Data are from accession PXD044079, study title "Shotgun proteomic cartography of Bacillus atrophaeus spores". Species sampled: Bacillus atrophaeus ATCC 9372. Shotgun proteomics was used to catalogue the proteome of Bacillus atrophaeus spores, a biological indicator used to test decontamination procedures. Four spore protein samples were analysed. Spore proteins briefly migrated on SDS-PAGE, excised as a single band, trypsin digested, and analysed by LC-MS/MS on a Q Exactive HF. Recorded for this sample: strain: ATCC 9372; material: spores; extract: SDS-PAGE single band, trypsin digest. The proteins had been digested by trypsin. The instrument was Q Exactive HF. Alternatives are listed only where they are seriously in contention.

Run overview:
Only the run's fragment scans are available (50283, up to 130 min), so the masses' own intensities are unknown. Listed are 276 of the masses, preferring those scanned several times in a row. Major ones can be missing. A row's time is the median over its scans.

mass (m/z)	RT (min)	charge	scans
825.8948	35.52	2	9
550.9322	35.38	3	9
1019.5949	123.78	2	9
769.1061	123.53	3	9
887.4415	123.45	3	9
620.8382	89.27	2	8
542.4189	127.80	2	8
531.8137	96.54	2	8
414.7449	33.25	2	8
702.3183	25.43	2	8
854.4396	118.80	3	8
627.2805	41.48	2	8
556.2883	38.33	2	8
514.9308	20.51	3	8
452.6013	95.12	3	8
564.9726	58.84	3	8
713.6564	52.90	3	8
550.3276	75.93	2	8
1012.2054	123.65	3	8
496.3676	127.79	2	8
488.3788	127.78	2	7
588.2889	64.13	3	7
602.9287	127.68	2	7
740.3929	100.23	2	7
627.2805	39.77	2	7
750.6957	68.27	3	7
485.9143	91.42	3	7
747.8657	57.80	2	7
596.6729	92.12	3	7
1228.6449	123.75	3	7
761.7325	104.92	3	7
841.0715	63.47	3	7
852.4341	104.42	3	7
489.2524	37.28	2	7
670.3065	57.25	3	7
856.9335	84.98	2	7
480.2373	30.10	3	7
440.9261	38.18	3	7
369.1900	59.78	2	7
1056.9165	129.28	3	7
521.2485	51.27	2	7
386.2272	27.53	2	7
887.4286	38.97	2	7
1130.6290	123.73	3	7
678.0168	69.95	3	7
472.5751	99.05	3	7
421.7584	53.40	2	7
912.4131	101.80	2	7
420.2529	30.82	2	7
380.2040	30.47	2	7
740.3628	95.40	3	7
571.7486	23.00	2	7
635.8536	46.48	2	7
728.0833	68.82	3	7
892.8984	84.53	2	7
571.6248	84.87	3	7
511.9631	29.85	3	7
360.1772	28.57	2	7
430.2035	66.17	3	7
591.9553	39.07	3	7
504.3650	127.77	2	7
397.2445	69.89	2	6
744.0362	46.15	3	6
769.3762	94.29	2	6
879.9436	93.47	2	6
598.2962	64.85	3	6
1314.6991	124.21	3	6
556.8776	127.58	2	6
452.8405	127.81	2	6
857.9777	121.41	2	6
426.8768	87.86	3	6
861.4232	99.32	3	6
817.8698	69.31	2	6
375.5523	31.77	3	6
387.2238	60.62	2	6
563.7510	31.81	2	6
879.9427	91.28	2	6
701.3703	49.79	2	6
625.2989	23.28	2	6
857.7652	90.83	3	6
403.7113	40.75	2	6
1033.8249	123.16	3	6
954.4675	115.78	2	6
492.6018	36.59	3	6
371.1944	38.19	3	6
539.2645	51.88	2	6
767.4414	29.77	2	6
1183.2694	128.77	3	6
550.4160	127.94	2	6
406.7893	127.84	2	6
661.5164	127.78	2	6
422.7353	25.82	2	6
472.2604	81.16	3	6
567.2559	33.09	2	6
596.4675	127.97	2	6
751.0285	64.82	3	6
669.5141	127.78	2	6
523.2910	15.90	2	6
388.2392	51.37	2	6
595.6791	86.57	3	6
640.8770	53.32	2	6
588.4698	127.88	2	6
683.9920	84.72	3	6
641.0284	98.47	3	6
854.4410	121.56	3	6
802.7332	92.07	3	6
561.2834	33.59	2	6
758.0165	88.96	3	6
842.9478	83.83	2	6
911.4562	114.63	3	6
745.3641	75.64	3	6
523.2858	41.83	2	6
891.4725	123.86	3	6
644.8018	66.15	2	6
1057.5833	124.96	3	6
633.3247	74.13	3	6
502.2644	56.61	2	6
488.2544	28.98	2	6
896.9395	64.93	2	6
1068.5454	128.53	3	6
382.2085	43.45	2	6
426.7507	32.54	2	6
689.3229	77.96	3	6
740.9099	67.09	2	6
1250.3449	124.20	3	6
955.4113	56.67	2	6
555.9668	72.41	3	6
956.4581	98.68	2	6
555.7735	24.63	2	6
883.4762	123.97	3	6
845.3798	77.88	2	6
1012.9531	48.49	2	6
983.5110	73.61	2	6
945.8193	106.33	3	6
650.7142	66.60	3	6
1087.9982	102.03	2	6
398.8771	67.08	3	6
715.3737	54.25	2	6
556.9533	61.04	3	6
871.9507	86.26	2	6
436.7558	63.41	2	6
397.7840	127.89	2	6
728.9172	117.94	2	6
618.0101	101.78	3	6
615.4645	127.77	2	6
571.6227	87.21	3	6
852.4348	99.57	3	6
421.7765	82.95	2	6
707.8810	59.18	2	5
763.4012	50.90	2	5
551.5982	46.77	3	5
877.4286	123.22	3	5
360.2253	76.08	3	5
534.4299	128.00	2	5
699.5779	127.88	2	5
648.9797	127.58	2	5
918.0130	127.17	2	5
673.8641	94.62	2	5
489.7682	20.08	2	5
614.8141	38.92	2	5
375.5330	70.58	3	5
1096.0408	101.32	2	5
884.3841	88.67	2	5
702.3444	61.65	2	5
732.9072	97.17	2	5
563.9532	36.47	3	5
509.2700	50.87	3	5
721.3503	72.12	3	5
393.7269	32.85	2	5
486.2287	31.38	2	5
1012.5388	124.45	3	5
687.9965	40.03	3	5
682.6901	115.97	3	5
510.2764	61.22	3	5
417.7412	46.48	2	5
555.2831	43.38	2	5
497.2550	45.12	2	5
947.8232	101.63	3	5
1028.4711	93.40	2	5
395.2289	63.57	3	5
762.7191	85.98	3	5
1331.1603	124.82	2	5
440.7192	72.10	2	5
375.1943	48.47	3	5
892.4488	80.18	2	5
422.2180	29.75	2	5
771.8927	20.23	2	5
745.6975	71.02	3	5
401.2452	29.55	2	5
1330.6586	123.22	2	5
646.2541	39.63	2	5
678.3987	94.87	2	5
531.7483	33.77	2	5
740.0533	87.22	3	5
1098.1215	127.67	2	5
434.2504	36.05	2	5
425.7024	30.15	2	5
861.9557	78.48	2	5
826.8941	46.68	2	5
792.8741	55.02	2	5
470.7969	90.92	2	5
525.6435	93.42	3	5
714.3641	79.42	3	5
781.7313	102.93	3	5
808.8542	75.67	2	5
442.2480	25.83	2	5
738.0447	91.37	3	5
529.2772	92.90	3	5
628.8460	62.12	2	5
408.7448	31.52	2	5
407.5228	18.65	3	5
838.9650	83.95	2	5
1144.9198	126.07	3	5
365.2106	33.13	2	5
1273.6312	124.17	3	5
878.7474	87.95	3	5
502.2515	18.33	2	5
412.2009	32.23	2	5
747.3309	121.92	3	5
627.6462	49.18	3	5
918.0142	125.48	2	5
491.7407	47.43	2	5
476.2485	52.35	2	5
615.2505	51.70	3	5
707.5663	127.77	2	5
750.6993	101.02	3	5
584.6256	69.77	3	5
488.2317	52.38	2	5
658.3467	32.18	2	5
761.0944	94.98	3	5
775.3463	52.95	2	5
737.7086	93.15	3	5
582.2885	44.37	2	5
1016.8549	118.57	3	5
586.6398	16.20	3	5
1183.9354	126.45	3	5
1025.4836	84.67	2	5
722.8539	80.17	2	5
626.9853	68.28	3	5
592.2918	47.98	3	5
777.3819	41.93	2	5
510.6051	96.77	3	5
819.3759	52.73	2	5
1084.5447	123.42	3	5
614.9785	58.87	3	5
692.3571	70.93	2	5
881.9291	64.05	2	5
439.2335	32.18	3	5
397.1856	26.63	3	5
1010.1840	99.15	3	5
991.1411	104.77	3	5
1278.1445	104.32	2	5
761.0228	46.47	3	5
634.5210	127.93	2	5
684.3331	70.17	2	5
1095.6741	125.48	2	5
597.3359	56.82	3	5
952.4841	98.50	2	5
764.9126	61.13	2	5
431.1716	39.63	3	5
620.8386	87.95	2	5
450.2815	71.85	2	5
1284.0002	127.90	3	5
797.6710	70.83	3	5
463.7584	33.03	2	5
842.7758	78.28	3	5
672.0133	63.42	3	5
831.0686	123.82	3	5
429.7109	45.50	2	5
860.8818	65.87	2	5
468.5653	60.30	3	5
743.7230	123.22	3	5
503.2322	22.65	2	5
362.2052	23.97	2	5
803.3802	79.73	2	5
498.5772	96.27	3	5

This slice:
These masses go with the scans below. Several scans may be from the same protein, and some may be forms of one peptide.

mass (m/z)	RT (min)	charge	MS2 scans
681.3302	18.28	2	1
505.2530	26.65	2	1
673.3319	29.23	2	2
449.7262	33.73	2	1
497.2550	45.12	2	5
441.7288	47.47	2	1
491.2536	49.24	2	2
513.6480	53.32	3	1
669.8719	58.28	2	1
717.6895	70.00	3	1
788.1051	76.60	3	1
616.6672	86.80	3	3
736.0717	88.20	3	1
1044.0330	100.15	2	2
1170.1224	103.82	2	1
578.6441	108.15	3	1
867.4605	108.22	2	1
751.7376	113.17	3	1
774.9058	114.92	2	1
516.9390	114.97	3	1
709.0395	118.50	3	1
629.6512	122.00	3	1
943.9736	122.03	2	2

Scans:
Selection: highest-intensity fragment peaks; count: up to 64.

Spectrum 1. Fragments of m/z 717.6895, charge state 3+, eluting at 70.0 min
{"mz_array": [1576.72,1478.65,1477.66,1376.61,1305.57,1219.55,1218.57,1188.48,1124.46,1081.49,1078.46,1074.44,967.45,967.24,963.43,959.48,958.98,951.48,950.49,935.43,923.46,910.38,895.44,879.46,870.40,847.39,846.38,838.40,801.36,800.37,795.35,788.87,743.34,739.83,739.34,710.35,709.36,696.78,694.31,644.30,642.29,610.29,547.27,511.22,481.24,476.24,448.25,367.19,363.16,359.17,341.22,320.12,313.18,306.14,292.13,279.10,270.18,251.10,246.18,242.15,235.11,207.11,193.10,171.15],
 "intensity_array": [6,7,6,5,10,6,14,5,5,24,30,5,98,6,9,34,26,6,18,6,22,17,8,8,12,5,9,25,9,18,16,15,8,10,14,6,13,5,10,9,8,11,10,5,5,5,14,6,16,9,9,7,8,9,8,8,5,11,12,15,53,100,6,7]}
Marked peaks: 367.19: y3; 481.24: y4; 644.30: y5; 870.40: y7; 967.45: y8; 1081.49: y9; 1218.57: y10; 1305.57: y11; 1376.61: y12; 1477.66: y13; 739.34: y13^2; 1576.72: y14; 788.87: y14^2; 838.40: y15^2; 923.46: y17^2; 958.98: y18^2; 235.11: b2; 306.14: b3; 363.16: b4; 207.11: a2; 242.15: int. AGI; 270.18: int. GIV; 292.13: int. YAG; 341.22: int. AGIV; 959.48: y18^2 isotope; 1478.65: y13 isotope
Best hit: AYAGIVVTASHNPPEYNGYK
Conf.: 99%
Other candidates: nothing close
Another precursor seems to contribute: SDRPWTGYDYDTM(ox)ADDVK (3+, m/z 717.64): 246.18: y2; 359.17: b3; 547.27: y5; 642.29: b5; 694.31: y6; 743.34: b6; 795.35: y7; 910.38: y8; 963.43: b8; 1078.46: b9

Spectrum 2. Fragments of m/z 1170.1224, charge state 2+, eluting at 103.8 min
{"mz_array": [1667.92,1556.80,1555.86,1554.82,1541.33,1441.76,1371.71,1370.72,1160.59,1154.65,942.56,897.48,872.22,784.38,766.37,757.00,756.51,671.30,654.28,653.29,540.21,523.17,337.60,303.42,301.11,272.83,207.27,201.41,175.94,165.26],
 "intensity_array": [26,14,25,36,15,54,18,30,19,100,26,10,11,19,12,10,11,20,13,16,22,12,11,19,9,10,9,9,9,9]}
Marked peaks: 756.51: y7; 942.56: y9; 1154.65: y11; 1370.72: y13; 1441.76: y14; 1667.92: y16; 671.30: b6; 784.38: b7; 897.48: b8; 540.21: b5-H2O; 653.29: b6-H2O; 654.28: b6-NH3; 766.37: b7-H2O; 1160.59: p-H2O^2; 301.11: int. NAD
Best hit: EQNADILIATDPDADRLGIAVK as its M+1 isotope
Conf.: 90%
Other candidates: nothing close

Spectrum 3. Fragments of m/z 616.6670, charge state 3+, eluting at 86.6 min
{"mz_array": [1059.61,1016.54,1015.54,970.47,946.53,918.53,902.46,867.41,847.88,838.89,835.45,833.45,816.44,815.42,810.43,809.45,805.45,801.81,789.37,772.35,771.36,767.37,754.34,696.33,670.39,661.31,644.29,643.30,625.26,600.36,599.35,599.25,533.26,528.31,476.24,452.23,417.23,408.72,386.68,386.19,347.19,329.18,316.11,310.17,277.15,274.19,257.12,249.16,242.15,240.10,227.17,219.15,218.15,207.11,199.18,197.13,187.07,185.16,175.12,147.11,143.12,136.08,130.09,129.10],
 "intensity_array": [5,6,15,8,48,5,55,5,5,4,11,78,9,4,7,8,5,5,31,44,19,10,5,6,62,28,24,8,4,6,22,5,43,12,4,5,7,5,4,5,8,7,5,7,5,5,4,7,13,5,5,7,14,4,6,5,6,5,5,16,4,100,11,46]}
Marked peaks: 147.11: y1; 218.15: y2; 347.19: y3; 476.24: y4; 533.26: y5; 661.31: y6; 789.37: y7; 902.46: y8; 1015.54: y9; 528.31: b6; 599.35: b7; 670.39: b8; 833.45: b9; 946.53: b10; 1059.61: b11; 129.10: y1-H2O; 130.09: y1-NH3; 329.18: y3-H2O; 643.30: y6-H2O; 644.29: y6-NH3; 771.36: y7-H2O; 772.35: y7-NH3; 386.19: y7-H2O^2; 386.68: y7-NH3^2; 187.07: int. GE; 199.18: int. IL-CO; 227.17: int. IL; 242.15: int. LQ; 249.16: int. YI-CO; 257.12: int. QQ; 277.15: int. YI; 316.11: int. GEE; 136.08: Y immonium
Best hit: KASAGLAAYILQQGEEAK
Conf.: 99%
Other candidates: nothing close

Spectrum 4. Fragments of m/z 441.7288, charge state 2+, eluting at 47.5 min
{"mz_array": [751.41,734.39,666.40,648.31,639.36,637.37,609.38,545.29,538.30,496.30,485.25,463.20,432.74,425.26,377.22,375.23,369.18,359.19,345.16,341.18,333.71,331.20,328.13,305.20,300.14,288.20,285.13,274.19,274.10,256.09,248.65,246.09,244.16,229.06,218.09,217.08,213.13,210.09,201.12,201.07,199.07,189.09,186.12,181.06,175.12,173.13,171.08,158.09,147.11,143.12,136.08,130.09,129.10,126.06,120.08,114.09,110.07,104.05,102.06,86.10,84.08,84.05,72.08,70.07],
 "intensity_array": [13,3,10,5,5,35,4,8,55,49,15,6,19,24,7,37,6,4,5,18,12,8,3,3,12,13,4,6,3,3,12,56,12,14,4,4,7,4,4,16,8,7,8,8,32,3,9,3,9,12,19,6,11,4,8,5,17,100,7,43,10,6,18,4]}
Marked peaks: 175.12: y1; 274.19: y2; 375.23: y3; 538.30: y4; 637.37: y5; 751.41: y6; 246.09: b2; 345.16: b3; 158.09: y1-NH3; 734.39: y6-NH3; 229.06: b2-NH3; 328.13: b3-NH3; 218.09: a2; 173.13: int. TV-CO; 201.12: int. TV; 72.08: V immonium; 104.05: M immonium; 136.08: Y immonium
Best hit: MNVYTVR
Conf.: 99%
Other candidates: nothing close
Another precursor seems to contribute: NRVDYMDVSPK (3+, m/z 441.88): 147.11: y1; 244.16: y2; 331.20: y3; 485.25: b4; 545.29: y5; 648.31: b5

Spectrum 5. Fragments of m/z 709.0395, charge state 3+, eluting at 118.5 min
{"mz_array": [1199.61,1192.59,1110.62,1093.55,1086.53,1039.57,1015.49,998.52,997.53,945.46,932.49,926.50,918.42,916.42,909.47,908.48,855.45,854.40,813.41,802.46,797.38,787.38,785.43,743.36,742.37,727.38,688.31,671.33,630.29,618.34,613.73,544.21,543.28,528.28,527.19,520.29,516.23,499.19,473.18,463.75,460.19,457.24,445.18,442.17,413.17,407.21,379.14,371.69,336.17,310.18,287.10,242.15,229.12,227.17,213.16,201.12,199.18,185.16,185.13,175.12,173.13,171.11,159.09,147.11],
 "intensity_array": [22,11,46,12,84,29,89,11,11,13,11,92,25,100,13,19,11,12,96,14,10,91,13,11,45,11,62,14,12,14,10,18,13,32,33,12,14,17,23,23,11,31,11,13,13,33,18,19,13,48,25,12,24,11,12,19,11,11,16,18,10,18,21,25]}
Marked peaks: 147.11: y1; 310.18: y2; 457.24: y3; 528.28: y4; 688.31: y5; 787.38: y6; 916.42: y7; 1015.49: y8; 1086.53: y9; 1199.61: y10; 543.28: b5; 671.33: b6; 336.17: b6^2; 742.37: b7; 371.69: b7^2; 813.41: b8; 407.21: b8^2; 926.50: b9; 463.75: b9^2; 1039.57: b10; 520.29: b10^2; 1110.62: b11; 932.49: y17-H2O^2; 413.17: b4-NH3; 909.47: b9-NH3; 171.11: int. AV; 185.13: int. AI; 199.18: int. LL-CO; 201.12: int. VE-CO; 227.17: int. LL; 229.12: int. VE; 242.15: int. IQ; 379.14: int. C(cam)AF
Best hit: DKDAIQAALLAVEVC(cam)AFYK
Conf.: 99%
Other candidates: nothing close

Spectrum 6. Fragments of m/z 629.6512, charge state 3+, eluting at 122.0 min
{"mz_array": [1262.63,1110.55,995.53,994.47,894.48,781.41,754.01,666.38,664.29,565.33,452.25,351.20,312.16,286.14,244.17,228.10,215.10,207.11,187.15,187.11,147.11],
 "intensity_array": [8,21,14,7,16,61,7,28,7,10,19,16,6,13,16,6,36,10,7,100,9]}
Marked peaks: 147.11: y1; 351.20: y3; 452.25: y4; 565.33: y5; 666.38: y6; 781.41: y7; 894.48: y8; 995.53: y9; 1110.55: y10; 215.10: b2; 286.14: b3; 664.29: b7; 187.11: a2
Best hit: DVASSFGLDTIDTLTGFK
Conf.: 99%
Other candidates: nothing close

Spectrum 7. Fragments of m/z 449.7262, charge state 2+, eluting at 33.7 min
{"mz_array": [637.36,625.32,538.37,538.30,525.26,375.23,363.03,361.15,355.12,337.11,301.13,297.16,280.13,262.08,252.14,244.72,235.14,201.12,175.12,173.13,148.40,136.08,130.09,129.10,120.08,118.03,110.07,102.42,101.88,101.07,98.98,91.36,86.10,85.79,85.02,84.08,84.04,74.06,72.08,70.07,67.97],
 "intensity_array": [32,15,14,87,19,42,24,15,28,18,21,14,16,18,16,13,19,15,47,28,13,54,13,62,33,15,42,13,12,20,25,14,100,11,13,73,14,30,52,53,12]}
Relative to scan 4, the neutral mass is about 15.99 Da heavier. Shared peaks include scan 4's y1, y3, y4 and y5. Shifted by that mass: scan 4's b2 to 262.08, b3 to 361.15.
Marked peaks: 175.12: y1; 375.23: y3; 538.30: y4; 637.36: y5; 262.08: b2; 361.15: b3; 72.08: V immonium; 74.06: T immonium; 136.08: Y immonium
Best hit: M(ox)NVYTVR
Conf.: 99%
Other candidates: nothing close

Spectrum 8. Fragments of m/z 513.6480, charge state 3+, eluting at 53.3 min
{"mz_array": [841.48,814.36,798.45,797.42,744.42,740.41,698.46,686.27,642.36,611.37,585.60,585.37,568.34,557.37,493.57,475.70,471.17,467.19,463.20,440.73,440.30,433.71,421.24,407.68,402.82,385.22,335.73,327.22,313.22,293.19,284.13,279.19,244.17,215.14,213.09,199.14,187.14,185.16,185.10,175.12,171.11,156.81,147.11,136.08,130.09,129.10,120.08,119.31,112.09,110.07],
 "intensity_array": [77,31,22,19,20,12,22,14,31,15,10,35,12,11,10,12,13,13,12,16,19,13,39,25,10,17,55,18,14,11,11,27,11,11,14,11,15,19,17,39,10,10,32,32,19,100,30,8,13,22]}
Marked peaks: 147.11: y1; 744.42: y7; 841.48: y8; 421.24: y8^2; 129.10: b2^2; 585.37: b5; 293.19: b5^2; 698.46: b6; 130.09: y1-NH3; 568.34: b5-NH3; 557.37: a5
Best hit: KKQSILPDNGVVLK
Conf.: 90%
Other candidates: nothing close

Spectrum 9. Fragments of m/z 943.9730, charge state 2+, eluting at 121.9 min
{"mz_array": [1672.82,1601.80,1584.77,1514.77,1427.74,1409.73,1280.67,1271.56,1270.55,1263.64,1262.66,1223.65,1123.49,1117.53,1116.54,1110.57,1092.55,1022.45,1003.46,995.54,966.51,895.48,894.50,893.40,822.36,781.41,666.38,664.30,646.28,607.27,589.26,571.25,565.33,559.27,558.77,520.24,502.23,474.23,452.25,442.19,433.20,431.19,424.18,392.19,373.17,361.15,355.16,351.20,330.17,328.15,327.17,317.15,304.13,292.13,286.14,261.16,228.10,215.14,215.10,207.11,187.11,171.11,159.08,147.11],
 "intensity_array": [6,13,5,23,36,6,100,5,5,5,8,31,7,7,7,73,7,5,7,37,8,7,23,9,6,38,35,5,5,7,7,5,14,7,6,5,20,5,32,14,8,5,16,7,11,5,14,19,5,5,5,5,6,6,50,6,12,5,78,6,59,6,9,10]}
Same neutral mass as scan 6, in a different charge state and at about the same time. Recurring here: scan 6's y3, y4, y5, y6, y7, y8, y9 and y10.
Marked peaks: 147.11: y1; 351.20: y3; 452.25: y4; 565.33: y5; 666.38: y6; 781.41: y7; 894.50: y8; 995.54: y9; 1110.57: y10; 1223.65: y11; 1280.67: y12; 1427.74: y13; 1514.77: y14; 1601.80: y15; 215.10: b2; 286.14: b3; 373.17: b4; 607.27: b6; 664.30: b7; 1092.55: y10-H2O; 1262.66: y12-H2O; 1263.64: y12-NH3; 1409.73: y13-H2O; 1584.77: y15-NH3; 355.16: b4-H2O; 442.19: b5-H2O; 589.26: b6-H2O; 646.28: b7-H2O; 187.11: a2; 159.08: int. AS; 171.11: int. VA; 215.14: int. TI; 292.13: int. SFG; 330.17: int. LDT; 433.20: int. FGLD
Best hit: DVASSFGLDTIDTLTGFK
Conf.: 99%
Other candidates: nothing close

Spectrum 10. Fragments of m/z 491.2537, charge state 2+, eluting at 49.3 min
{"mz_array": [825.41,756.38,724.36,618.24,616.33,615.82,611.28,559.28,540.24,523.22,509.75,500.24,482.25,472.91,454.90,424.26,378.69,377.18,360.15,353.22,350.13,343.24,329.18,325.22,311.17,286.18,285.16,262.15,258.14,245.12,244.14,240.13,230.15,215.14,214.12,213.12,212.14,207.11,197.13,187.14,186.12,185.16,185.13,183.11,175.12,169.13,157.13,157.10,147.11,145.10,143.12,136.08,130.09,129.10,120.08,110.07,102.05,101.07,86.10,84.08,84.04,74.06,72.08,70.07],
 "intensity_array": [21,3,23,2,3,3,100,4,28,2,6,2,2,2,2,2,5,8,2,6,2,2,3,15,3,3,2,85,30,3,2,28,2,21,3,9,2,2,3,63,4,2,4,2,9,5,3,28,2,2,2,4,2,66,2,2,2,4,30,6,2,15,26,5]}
Marked peaks: 175.12: y1; 262.15: y2; 377.18: y3; 540.24: y4; 611.28: y5; 724.36: y6; 825.41: y7; 157.10: b2; 258.14: b3; 244.14: y2-H2O; 245.12: y2-NH3; 360.15: y3-NH3; 240.13: b3-H2O; 353.22: b4-H2O; 424.26: b5-H2O; 129.10: a2; 230.15: a3; 482.25: p-H2O^2; 157.13: int. IA-CO; 185.13: int. IA; 187.14: int. TI-CO; 197.13: int. TI-H2O; 215.14: int. TI; 286.18: int. TIA; 350.13: int. AYD; 72.08: V immonium; 74.06: T immonium; 86.10: L/I immonium; 136.08: Y immonium
Best hit: GVTIAYDSR
Conf.: 99%
Other candidates: nothing close

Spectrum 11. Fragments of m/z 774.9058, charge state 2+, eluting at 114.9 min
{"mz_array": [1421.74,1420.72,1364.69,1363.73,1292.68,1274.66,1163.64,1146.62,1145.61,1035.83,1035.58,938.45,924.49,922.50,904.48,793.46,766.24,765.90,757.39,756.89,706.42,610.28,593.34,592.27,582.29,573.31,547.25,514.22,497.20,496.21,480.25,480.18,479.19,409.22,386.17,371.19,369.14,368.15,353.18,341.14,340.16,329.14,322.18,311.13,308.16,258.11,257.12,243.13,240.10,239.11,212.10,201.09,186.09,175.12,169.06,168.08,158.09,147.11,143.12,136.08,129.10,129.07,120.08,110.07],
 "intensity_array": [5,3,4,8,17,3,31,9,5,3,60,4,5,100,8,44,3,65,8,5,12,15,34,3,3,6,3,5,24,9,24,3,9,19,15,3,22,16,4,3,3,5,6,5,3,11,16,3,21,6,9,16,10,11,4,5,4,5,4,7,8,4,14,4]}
Marked peaks: 175.12: y1; 322.18: y2; 409.22: y3; 480.25: y4; 593.34: y5; 706.42: y6; 793.46: y7; 922.50: y8; 1035.58: y9; 1163.64: y10; 1292.68: y11; 1363.73: y12; 186.09: b2; 257.12: b3; 386.17: b4; 514.22: b5; 904.48: y8-H2O; 1146.62: y10-NH3; 573.31: y10-H2O^2; 1274.66: y11-H2O; 168.08: b2-H2O; 169.06: b2-NH3; 239.11: b3-H2O; 240.10: b3-NH3; 368.15: b4-H2O; 369.14: b4-NH3; 496.21: b5-H2O; 497.20: b5-NH3; 610.28: b6-NH3; 938.45: b9-H2O; 158.09: a2; 765.90: p-H2O^2; 129.07: int. GA; 201.09: int. AE; 243.13: int. IE; 258.11: int. EQ; 311.13: int. AEQ-H2O; 329.14: int. AEQ; 353.18: int. EQI-H2O; 371.19: int. EQI; 120.08: F immonium
Best hit: QGAEQIESILASFR
Conf.: 99%
Other candidates: nothing close

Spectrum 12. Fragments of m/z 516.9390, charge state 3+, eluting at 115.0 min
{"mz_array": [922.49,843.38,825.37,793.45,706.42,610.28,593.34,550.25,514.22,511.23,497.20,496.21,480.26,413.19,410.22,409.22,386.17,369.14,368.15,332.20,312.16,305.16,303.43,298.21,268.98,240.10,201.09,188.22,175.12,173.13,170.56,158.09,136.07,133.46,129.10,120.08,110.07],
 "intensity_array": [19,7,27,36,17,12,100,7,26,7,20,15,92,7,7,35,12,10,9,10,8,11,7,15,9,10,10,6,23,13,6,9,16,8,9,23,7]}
Same neutral mass as scan 11, in a different charge state and at about the same time. Shared peaks include that scan's b5, y1, y3, y4, y5, y6, y7 and y8.
Marked peaks: 175.12: y1; 409.22: y3; 480.26: y4; 593.34: y5; 706.42: y6; 793.45: y7; 922.49: y8; 386.17: b4; 514.22: b5; 843.38: b8; 305.16: y2-NH3; 240.10: b3-NH3; 368.15: b4-H2O; 369.14: b4-NH3; 496.21: b5-H2O; 497.20: b5-NH3; 610.28: b6-NH3; 825.37: b8-H2O; 158.09: a2; 201.09: int. AE; 298.21: int. ILA; 120.08: F immonium
Best hit: QGAEQIESILASFR
Conf.: 99%
Other candidates: nothing close

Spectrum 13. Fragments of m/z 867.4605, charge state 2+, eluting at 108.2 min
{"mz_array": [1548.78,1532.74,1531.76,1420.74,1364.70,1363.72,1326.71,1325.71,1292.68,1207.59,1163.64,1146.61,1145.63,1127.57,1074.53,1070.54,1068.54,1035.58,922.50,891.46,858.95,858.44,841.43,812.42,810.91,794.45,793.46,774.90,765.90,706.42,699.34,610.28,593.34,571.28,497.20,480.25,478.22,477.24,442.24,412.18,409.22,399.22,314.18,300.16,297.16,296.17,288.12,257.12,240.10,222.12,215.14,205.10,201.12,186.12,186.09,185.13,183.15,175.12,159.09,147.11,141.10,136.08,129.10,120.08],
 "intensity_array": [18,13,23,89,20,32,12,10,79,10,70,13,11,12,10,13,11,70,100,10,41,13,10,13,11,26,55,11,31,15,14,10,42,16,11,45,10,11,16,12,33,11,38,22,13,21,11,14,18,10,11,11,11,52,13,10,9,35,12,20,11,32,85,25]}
Against scan 11, this peptide measures about 185.11 Da heavier. The peaks in common include that scan's y5, y6, y7, y8, y9, y10, y11 and y12. Shifted by that mass: scan 11's b3 to 442.24 (b5 here), b4 to 571.28 (b6 here), b5 to 699.34 (b7 here).
Marked peaks: 175.12: y1; 409.22: y3; 480.25: y4; 593.34: y5; 706.42: y6; 793.46: y7; 922.50: y8; 1035.58: y9; 1163.64: y10; 1292.68: y11; 1363.72: y12; 1420.74: y13; 1548.78: y14; 774.90: y14^2; 186.12: b2; 314.18: b3; 442.24: b5; 571.28: b6; 699.34: b7; 812.42: b8; 1325.71: b13; 1145.63: y10-H2O; 1146.61: y10-NH3; 1531.76: y14-NH3; 765.90: y14-H2O^2; 296.17: b3-H2O; 297.16: b3-NH3; 858.95: p-NH3^2; 185.13: int. LA; 186.09: int. QG; 201.12: int. SI; 257.12: int. QGA; 120.08: F immonium; 1326.71: b13 isotope
Best hit: GKQGAEQIESILASFR
Conf.: 99%
Other candidates: nothing close

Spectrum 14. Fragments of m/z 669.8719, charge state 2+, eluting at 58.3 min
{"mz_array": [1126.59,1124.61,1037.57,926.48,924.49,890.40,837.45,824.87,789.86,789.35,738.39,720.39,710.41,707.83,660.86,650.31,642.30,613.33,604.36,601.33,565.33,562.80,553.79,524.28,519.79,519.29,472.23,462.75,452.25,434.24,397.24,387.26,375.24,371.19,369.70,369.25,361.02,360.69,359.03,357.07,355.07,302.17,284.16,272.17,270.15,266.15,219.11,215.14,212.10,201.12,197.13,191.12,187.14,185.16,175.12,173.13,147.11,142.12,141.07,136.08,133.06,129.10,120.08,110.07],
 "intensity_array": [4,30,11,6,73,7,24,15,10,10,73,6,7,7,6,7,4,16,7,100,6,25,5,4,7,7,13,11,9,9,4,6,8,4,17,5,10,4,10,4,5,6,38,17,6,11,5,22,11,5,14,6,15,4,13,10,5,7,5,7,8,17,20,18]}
Marked peaks: 175.12: y1; 375.24: y3; 601.33: y5; 738.39: y6; 369.70: y6^2; 837.45: y7; 924.49: y8; 462.75: y8^2; 1037.57: y9; 519.29: y9^2; 1124.61: y10; 562.80: y10^2; 613.33: y11^2; 215.14: b2; 302.17: b3; 360.69: y6-H2O^2; 197.13: b2-H2O; 284.16: b3-H2O; 397.24: b4-H2O; 187.14: a2; 173.13: int. SI-CO; 201.12: int. SI; 110.07: H immonium; 519.79: y9^2 isotope
Best hit: LTSISVHPELSR
Conf.: 99%
Other candidates: nothing close

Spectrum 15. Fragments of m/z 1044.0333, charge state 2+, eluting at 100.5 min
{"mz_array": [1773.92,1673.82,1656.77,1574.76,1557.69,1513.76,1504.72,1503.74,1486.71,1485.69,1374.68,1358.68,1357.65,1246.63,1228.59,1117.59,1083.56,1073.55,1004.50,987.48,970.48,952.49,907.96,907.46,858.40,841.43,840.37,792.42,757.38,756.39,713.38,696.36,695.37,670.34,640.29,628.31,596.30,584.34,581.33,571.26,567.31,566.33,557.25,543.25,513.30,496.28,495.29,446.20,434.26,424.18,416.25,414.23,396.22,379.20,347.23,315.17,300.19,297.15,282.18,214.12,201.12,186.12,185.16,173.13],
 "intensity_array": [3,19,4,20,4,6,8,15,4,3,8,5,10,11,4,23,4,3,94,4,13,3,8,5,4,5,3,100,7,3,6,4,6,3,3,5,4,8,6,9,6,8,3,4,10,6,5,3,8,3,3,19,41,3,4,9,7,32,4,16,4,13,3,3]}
Marked peaks: 347.23: y3; 434.26: y4; 581.33: y5; 695.37: y6; 792.42: y7; 907.46: y8; 1004.50: y9; 1117.59: y10; 1246.63: y11; 1374.68: y12; 1503.74: y13; 1574.76: y14; 1673.82: y15; 214.12: b2; 315.17: b3; 414.23: b4; 513.30: b5; 584.34: b6; 713.38: b7; 970.48: b9; 1083.56: b10; 416.25: y4-H2O; 987.48: y9-NH3; 1357.65: y12-NH3; 1486.71: y13-NH3; 297.15: b3-H2O; 396.22: b4-H2O; 495.29: b5-H2O; 496.28: b5-NH3; 566.33: b6-H2O; 567.31: b6-NH3; 696.36: b7-NH3; 186.12: a2; 173.13: int. VT-CO; 201.12: int. VT; 282.18: int. VTV-H2O; 300.19: int. VTV; 424.18: int. PDPN; 446.20: int. PNFS
Best hit: NVTVVAEQELPDPNFSTVK
Conf.: 99%
Other candidates: nothing close

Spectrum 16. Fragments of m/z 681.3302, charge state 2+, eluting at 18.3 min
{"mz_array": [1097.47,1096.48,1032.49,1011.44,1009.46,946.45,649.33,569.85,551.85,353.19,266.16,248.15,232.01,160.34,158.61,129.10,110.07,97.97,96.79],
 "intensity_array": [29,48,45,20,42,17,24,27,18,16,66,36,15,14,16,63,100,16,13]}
Marked peaks: 1009.46: y9; 1096.48: y10; 266.16: b2; 353.19: b3; 129.10: y1-H2O; 248.15: b2-H2O; 649.33: p-CH4SO^2; 110.07: H immonium
Best hit: HKSPEFAM(ox)EAAK
Conf.: 60%
Other candidates: another sequence or form (40%)

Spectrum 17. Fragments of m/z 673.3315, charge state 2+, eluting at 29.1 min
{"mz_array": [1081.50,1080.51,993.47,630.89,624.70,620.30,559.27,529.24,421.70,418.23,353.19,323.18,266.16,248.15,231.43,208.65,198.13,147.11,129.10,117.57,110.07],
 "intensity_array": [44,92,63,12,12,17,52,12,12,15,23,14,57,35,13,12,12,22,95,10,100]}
Marked peaks: 147.11: y1; 418.23: y4; 620.30: y6; 993.47: y9; 1080.51: y10; 266.16: b2; 353.19: b3; 529.24: b9^2; 129.10: y1-H2O; 248.15: b2-H2O; 110.07: H immonium
Best hit: HKSPEFAMEAAK
Conf.: 99%
Other candidates: nothing close

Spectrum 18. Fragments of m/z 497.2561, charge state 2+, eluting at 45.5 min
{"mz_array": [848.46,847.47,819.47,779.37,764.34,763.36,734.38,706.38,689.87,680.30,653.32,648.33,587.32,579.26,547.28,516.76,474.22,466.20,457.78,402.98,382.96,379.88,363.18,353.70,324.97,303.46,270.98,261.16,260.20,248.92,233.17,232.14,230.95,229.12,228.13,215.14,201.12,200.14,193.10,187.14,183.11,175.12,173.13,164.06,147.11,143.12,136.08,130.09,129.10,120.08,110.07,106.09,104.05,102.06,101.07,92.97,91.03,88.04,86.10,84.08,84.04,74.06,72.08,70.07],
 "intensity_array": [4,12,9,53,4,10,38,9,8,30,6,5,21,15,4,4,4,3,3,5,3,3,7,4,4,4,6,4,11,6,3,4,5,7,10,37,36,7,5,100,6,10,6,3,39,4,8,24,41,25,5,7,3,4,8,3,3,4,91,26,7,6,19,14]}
Marked peaks: 175.12: y1; 232.14: y2; 363.18: y3; 579.26: y5; 680.30: y6; 779.37: y7; 215.14: b2; 74.06: a1; 187.14: a2; 173.13: int. VT-CO; 183.11: int. VT-H2O; 201.12: int. VT; 72.08: V immonium; 84.04: E-H2O immonium; 86.10: L/I immonium; 102.06: E immonium; 104.05: M immonium
Best hit: TIVTSEMGR
Conf.: 99%
Other candidates: nothing close

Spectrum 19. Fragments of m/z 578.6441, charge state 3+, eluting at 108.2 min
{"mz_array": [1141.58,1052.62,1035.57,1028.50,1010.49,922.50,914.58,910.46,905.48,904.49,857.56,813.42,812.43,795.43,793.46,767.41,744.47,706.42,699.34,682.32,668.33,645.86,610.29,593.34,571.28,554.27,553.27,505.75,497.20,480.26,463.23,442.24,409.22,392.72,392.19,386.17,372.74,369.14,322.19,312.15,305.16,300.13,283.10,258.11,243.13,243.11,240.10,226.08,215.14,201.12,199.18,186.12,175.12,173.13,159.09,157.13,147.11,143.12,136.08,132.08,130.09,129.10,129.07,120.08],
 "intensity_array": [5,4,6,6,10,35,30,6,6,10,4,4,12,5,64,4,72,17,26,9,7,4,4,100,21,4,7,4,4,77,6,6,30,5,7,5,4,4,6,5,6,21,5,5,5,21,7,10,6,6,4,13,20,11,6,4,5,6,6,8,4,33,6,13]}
The same neutral mass as scan 13, at another charge and at about the same time. The peaks in common include scan 13's y1, y3, y4, y5, y6, y7, y8 and y9.
Marked peaks: 175.12: y1; 322.19: y2; 409.22: y3; 480.26: y4; 593.34: y5; 706.42: y6; 793.46: y7; 922.50: y8; 1035.57: y9; 186.12: b2; 442.24: b5; 571.28: b6; 699.34: b7; 812.43: b8; 1028.50: b10; 1141.58: b11; 305.16: y2-NH3; 392.19: y3-NH3; 463.23: y4-NH3; 904.49: y8-H2O; 905.48: y8-NH3; 553.27: b6-H2O; 682.32: b7-NH3; 1010.49: b10-H2O; 505.75: b10-H2O^2; 129.07: int. GA; 173.13: int. SI-CO; 201.12: int. SI; 215.14: int. IE-CO; 240.10: int. EQ-H2O; 243.13: int. IE; 258.11: int. EQ; 386.17: int. QGAE; 120.08: F immonium
Best hit: GKQGAEQIESILASFR
Conf.: 99%
Other candidates: nothing close

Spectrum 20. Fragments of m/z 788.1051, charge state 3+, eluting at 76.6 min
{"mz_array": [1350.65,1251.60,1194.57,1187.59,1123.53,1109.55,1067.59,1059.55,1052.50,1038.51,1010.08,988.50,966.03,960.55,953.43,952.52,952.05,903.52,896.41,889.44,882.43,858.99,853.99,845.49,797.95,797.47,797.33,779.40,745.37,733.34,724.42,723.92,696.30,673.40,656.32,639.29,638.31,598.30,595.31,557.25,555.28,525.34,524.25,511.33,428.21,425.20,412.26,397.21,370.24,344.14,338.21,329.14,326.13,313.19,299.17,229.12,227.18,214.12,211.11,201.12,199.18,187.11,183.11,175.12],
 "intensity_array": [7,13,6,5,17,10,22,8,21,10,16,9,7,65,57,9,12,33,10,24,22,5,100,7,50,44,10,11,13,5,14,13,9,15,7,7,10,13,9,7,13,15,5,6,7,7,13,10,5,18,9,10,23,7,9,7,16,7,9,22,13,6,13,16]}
Marked peaks: 175.12: y1; 673.40: y12^2; 723.92: y13^2; 853.99: y15^2; 903.52: y16^2; 960.55: y17^2; 1010.08: y18^2; 1067.59: y19^2; 229.12: b2; 344.14: b3; 557.25: b5; 656.32: b6; 845.49: y15-NH3^2; 952.05: y17-NH3^2; 211.11: b2-H2O; 326.13: b3-H2O; 425.20: b4-H2O; 638.31: b6-H2O; 639.29: b6-NH3; 201.12: a2; 214.12: int. VN; 313.19: int. VNV; 329.14: int. DVN; 428.21: int. VDVN; 724.42: y13^2 isotope
Best hit: EVDVNVIFTPLHGTANKPVRR
Conf.: 90%
Other candidates: nothing close

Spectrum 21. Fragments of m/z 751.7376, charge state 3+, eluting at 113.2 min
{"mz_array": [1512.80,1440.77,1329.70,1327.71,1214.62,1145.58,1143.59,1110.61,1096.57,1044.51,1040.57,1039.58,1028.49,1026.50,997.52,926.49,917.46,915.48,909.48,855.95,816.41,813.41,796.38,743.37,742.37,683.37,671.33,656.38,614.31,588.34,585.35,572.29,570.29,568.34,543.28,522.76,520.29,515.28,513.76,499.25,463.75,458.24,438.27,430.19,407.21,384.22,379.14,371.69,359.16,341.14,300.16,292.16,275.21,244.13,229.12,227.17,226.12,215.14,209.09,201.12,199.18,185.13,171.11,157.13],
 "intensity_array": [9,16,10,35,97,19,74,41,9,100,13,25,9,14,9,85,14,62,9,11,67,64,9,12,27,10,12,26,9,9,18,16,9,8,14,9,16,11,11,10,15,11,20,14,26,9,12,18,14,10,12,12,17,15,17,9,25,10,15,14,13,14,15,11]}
Compared with scan 5, this peptide measures about 128.09 Da heavier. Recurring here: that scan's b7^2, b8, b8^2, b9, b9^2, b10, b10^2 and b11. Moved by the same mass: that scan's y1 to 275.21 (y2 here), y2 to 438.27 (y3 here), y3 to 585.35 (y4 here), y4 to 656.38 (y5 here), y5 to 816.41 (y6 here).
Marked peaks: 275.21: y2; 438.27: y3; 585.35: y4; 656.38: y5; 816.41: y6; 915.48: y7; 458.24: y7^2; 1044.51: y8; 522.76: y8^2; 1143.59: y9; 572.29: y9^2; 1214.62: y10; 1327.71: y11; 1440.77: y12; 855.95: y15^2; 244.13: b2; 359.16: b3; 430.19: b4; 543.28: b5; 671.33: b6; 742.37: b7; 371.69: b7^2; 813.41: b8; 407.21: b8^2; 926.49: b9; 463.75: b9^2; 1039.58: b10; 520.29: b10^2; 1110.61: b11; 1026.50: y8-H2O; 513.76: y8-H2O^2; 226.12: b2-H2O; 341.14: b3-H2O; 796.38: b8-NH3; 909.48: b9-NH3; 157.13: int. AI-CO; 171.11: int. AV; 185.13: int. AI; 199.18: int. LL-CO; 201.12: int. VE-CO; 227.17: int. LL; 229.12: int. VE; 292.16: int. YK; 300.16: int. DAI; 379.14: int. C(cam)AF; 384.22: int. AIQA
Best hit: DKDAIQAALLAVEVC(cam)AFYKK
Conf.: 99%
Other candidates: nothing close

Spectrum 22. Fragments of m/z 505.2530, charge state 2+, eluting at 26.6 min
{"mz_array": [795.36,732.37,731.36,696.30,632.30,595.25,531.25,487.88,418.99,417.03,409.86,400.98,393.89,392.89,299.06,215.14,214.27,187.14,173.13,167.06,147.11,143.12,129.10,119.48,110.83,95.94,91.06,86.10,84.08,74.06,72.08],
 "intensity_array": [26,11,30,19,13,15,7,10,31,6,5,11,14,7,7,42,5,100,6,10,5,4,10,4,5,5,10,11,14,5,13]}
Relative to scan 18, this peptide measures about 15.99 Da heavier. The peaks in common include that scan's b2. Shifted by that mass: that scan's y5 to 595.25, y6 to 696.30, y7 to 795.36.
Marked peaks: 595.25: y5; 696.30: y6; 795.36: y7; 215.14: b2; 531.25: y5-CH4SO; 632.30: y6-CH4SO; 74.06: a1; 187.14: a2; 72.08: V immonium; 86.10: L/I immonium
Best hit: TIVTSEM(ox)GR
Conf.: 90%
Other candidates: nothing close

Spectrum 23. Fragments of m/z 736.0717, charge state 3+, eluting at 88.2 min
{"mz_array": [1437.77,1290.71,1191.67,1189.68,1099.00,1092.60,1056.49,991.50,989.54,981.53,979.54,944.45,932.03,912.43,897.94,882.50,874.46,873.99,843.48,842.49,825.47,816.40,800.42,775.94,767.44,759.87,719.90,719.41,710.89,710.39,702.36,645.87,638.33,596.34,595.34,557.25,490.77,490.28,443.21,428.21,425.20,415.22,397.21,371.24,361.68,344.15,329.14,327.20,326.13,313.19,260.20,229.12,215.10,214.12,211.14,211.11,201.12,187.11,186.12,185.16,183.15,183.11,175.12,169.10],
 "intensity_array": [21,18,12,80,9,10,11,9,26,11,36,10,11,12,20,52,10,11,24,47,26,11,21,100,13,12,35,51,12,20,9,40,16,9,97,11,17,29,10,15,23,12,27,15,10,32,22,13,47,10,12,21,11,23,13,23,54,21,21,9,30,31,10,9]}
Against scan 20, this peptide measures about 156.10 Da lighter. Recurring here: that scan's b2, b3, b5 and y1. Moved by the same mass, divided by the ion's charge: that scan's y12^2 to 595.34 (y11^2 here), y13^2 to 645.87 (y12^2 here), y15^2 to 775.94 (y14^2 here), y16^2 to 825.47 (y15^2 here), y17^2 to 882.50 (y16^2 here).
Marked peaks: 175.12: y1; 371.24: y3; 186.12: y3^2; 842.49: y8; 979.54: y9; 490.28: y9^2; 1189.68: y11; 595.34: y11^2; 1290.71: y12; 645.87: y12^2; 1437.77: y13; 719.41: y13^2; 775.94: y14^2; 825.47: y15^2; 882.50: y16^2; 932.03: y17^2; 989.54: y18^2; 229.12: b2; 344.15: b3; 443.21: b4; 557.25: b5; 767.44: y7-H2O; 710.39: y13-H2O^2; 710.89: y13-NH3^2; 873.99: y16-NH3^2; 211.11: b2-H2O; 326.13: b3-H2O; 425.20: b4-H2O; 638.33: b6-H2O; 702.36: b13-H2O^2; 201.12: a2; 415.22: a4; 183.15: int. PL-CO; 187.11: int. VD-CO; 211.14: int. PL; 214.12: int. VN; 215.10: int. VD; 313.19: int. VNV; 327.20: int. NVI; 329.14: int. DVN; 428.21: int. VDVN
Best hit: EVDVNVIFTPLHGTANKPVR
Conf.: 99%
Other candidates: nothing close

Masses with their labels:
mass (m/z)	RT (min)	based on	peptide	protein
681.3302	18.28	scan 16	HKSPEFAM(ox)EAAK (uncertain)	Phosphoglucomutase (A0ABN3Z9K5), if the peptide is right
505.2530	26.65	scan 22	TIVTSEM(ox)GR	Phosphoglucomutase (A0ABN3Z9K5)
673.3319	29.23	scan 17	HKSPEFAMEAAK	Phosphoglucomutase (A0ABN3Z9K5)
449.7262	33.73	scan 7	M(ox)NVYTVR	Phosphoglucomutase (A0ABN3Z9K5)
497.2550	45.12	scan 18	TIVTSEMGR	Phosphoglucomutase (A0ABN3Z9K5)
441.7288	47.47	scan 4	MNVYTVR	Phosphoglucomutase (A0ABN3Z9K5)
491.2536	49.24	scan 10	GVTIAYDSR	Phosphoglucomutase (A0ABN3Z9K5)
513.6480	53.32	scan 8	KKQSILPDNGVVLK	Phosphoglucomutase (A0ABN3Z9K5)
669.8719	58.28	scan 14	LTSISVHPELSR	Phosphoglucomutase (A0ABN3Z9K5)
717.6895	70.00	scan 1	AYAGIVVTASHNPPEYNGYK	Phosphoglucomutase (A0ABN3Z9K5)
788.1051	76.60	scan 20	EVDVNVIFTPLHGTANKPVRR	Phosphoglucomutase (A0ABN3Z9K5)
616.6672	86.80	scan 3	KASAGLAAYILQQGEEAK	Phosphoglucomutase (A0ABN3Z9K5)
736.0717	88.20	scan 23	EVDVNVIFTPLHGTANKPVR	Phosphoglucomutase (A0ABN3Z9K5)
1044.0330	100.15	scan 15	NVTVVAEQELPDPNFSTVK	Phosphoglucomutase (A0ABN3Z9K5)
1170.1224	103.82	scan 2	EQNADILIATDPDADRLGIAVK as its M+1 isotope	Phosphoglucomutase (A0ABN3Z9K5)
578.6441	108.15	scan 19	GKQGAEQIESILASFR	Phosphoglucomutase (A0ABN3Z9K5)
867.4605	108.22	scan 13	GKQGAEQIESILASFR	Phosphoglucomutase (A0ABN3Z9K5)
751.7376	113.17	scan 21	DKDAIQAALLAVEVC(cam)AFYKK	Phosphoglucomutase (A0ABN3Z9K5)
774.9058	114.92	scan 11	QGAEQIESILASFR	Phosphoglucomutase (A0ABN3Z9K5)
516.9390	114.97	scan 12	QGAEQIESILASFR	Phosphoglucomutase (A0ABN3Z9K5)
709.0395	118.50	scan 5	DKDAIQAALLAVEVC(cam)AFYK	Phosphoglucomutase (A0ABN3Z9K5)
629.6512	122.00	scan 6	DVASSFGLDTIDTLTGFK	Phosphoglucomutase (A0ABN3Z9K5)
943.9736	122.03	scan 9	DVASSFGLDTIDTLTGFK	Phosphoglucomutase (A0ABN3Z9K5)

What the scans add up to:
- Scans 1, 2, 3, 4, 5, 6, 7, 8, 9, 10, 11, 12, 13, 14, 15, 17, 18, 19, 20, 21, 22 and 23: 17 peptides of Phosphoglucomutase (BATR1942_02255, A0ABN3Z9K5). These scans cover residues 60-84, 87-107, 137-156, 215-247, 256-274, 293-314, 341-381, 416-435 and 465-480 of its 582 residues. Scan 16 may belong here too.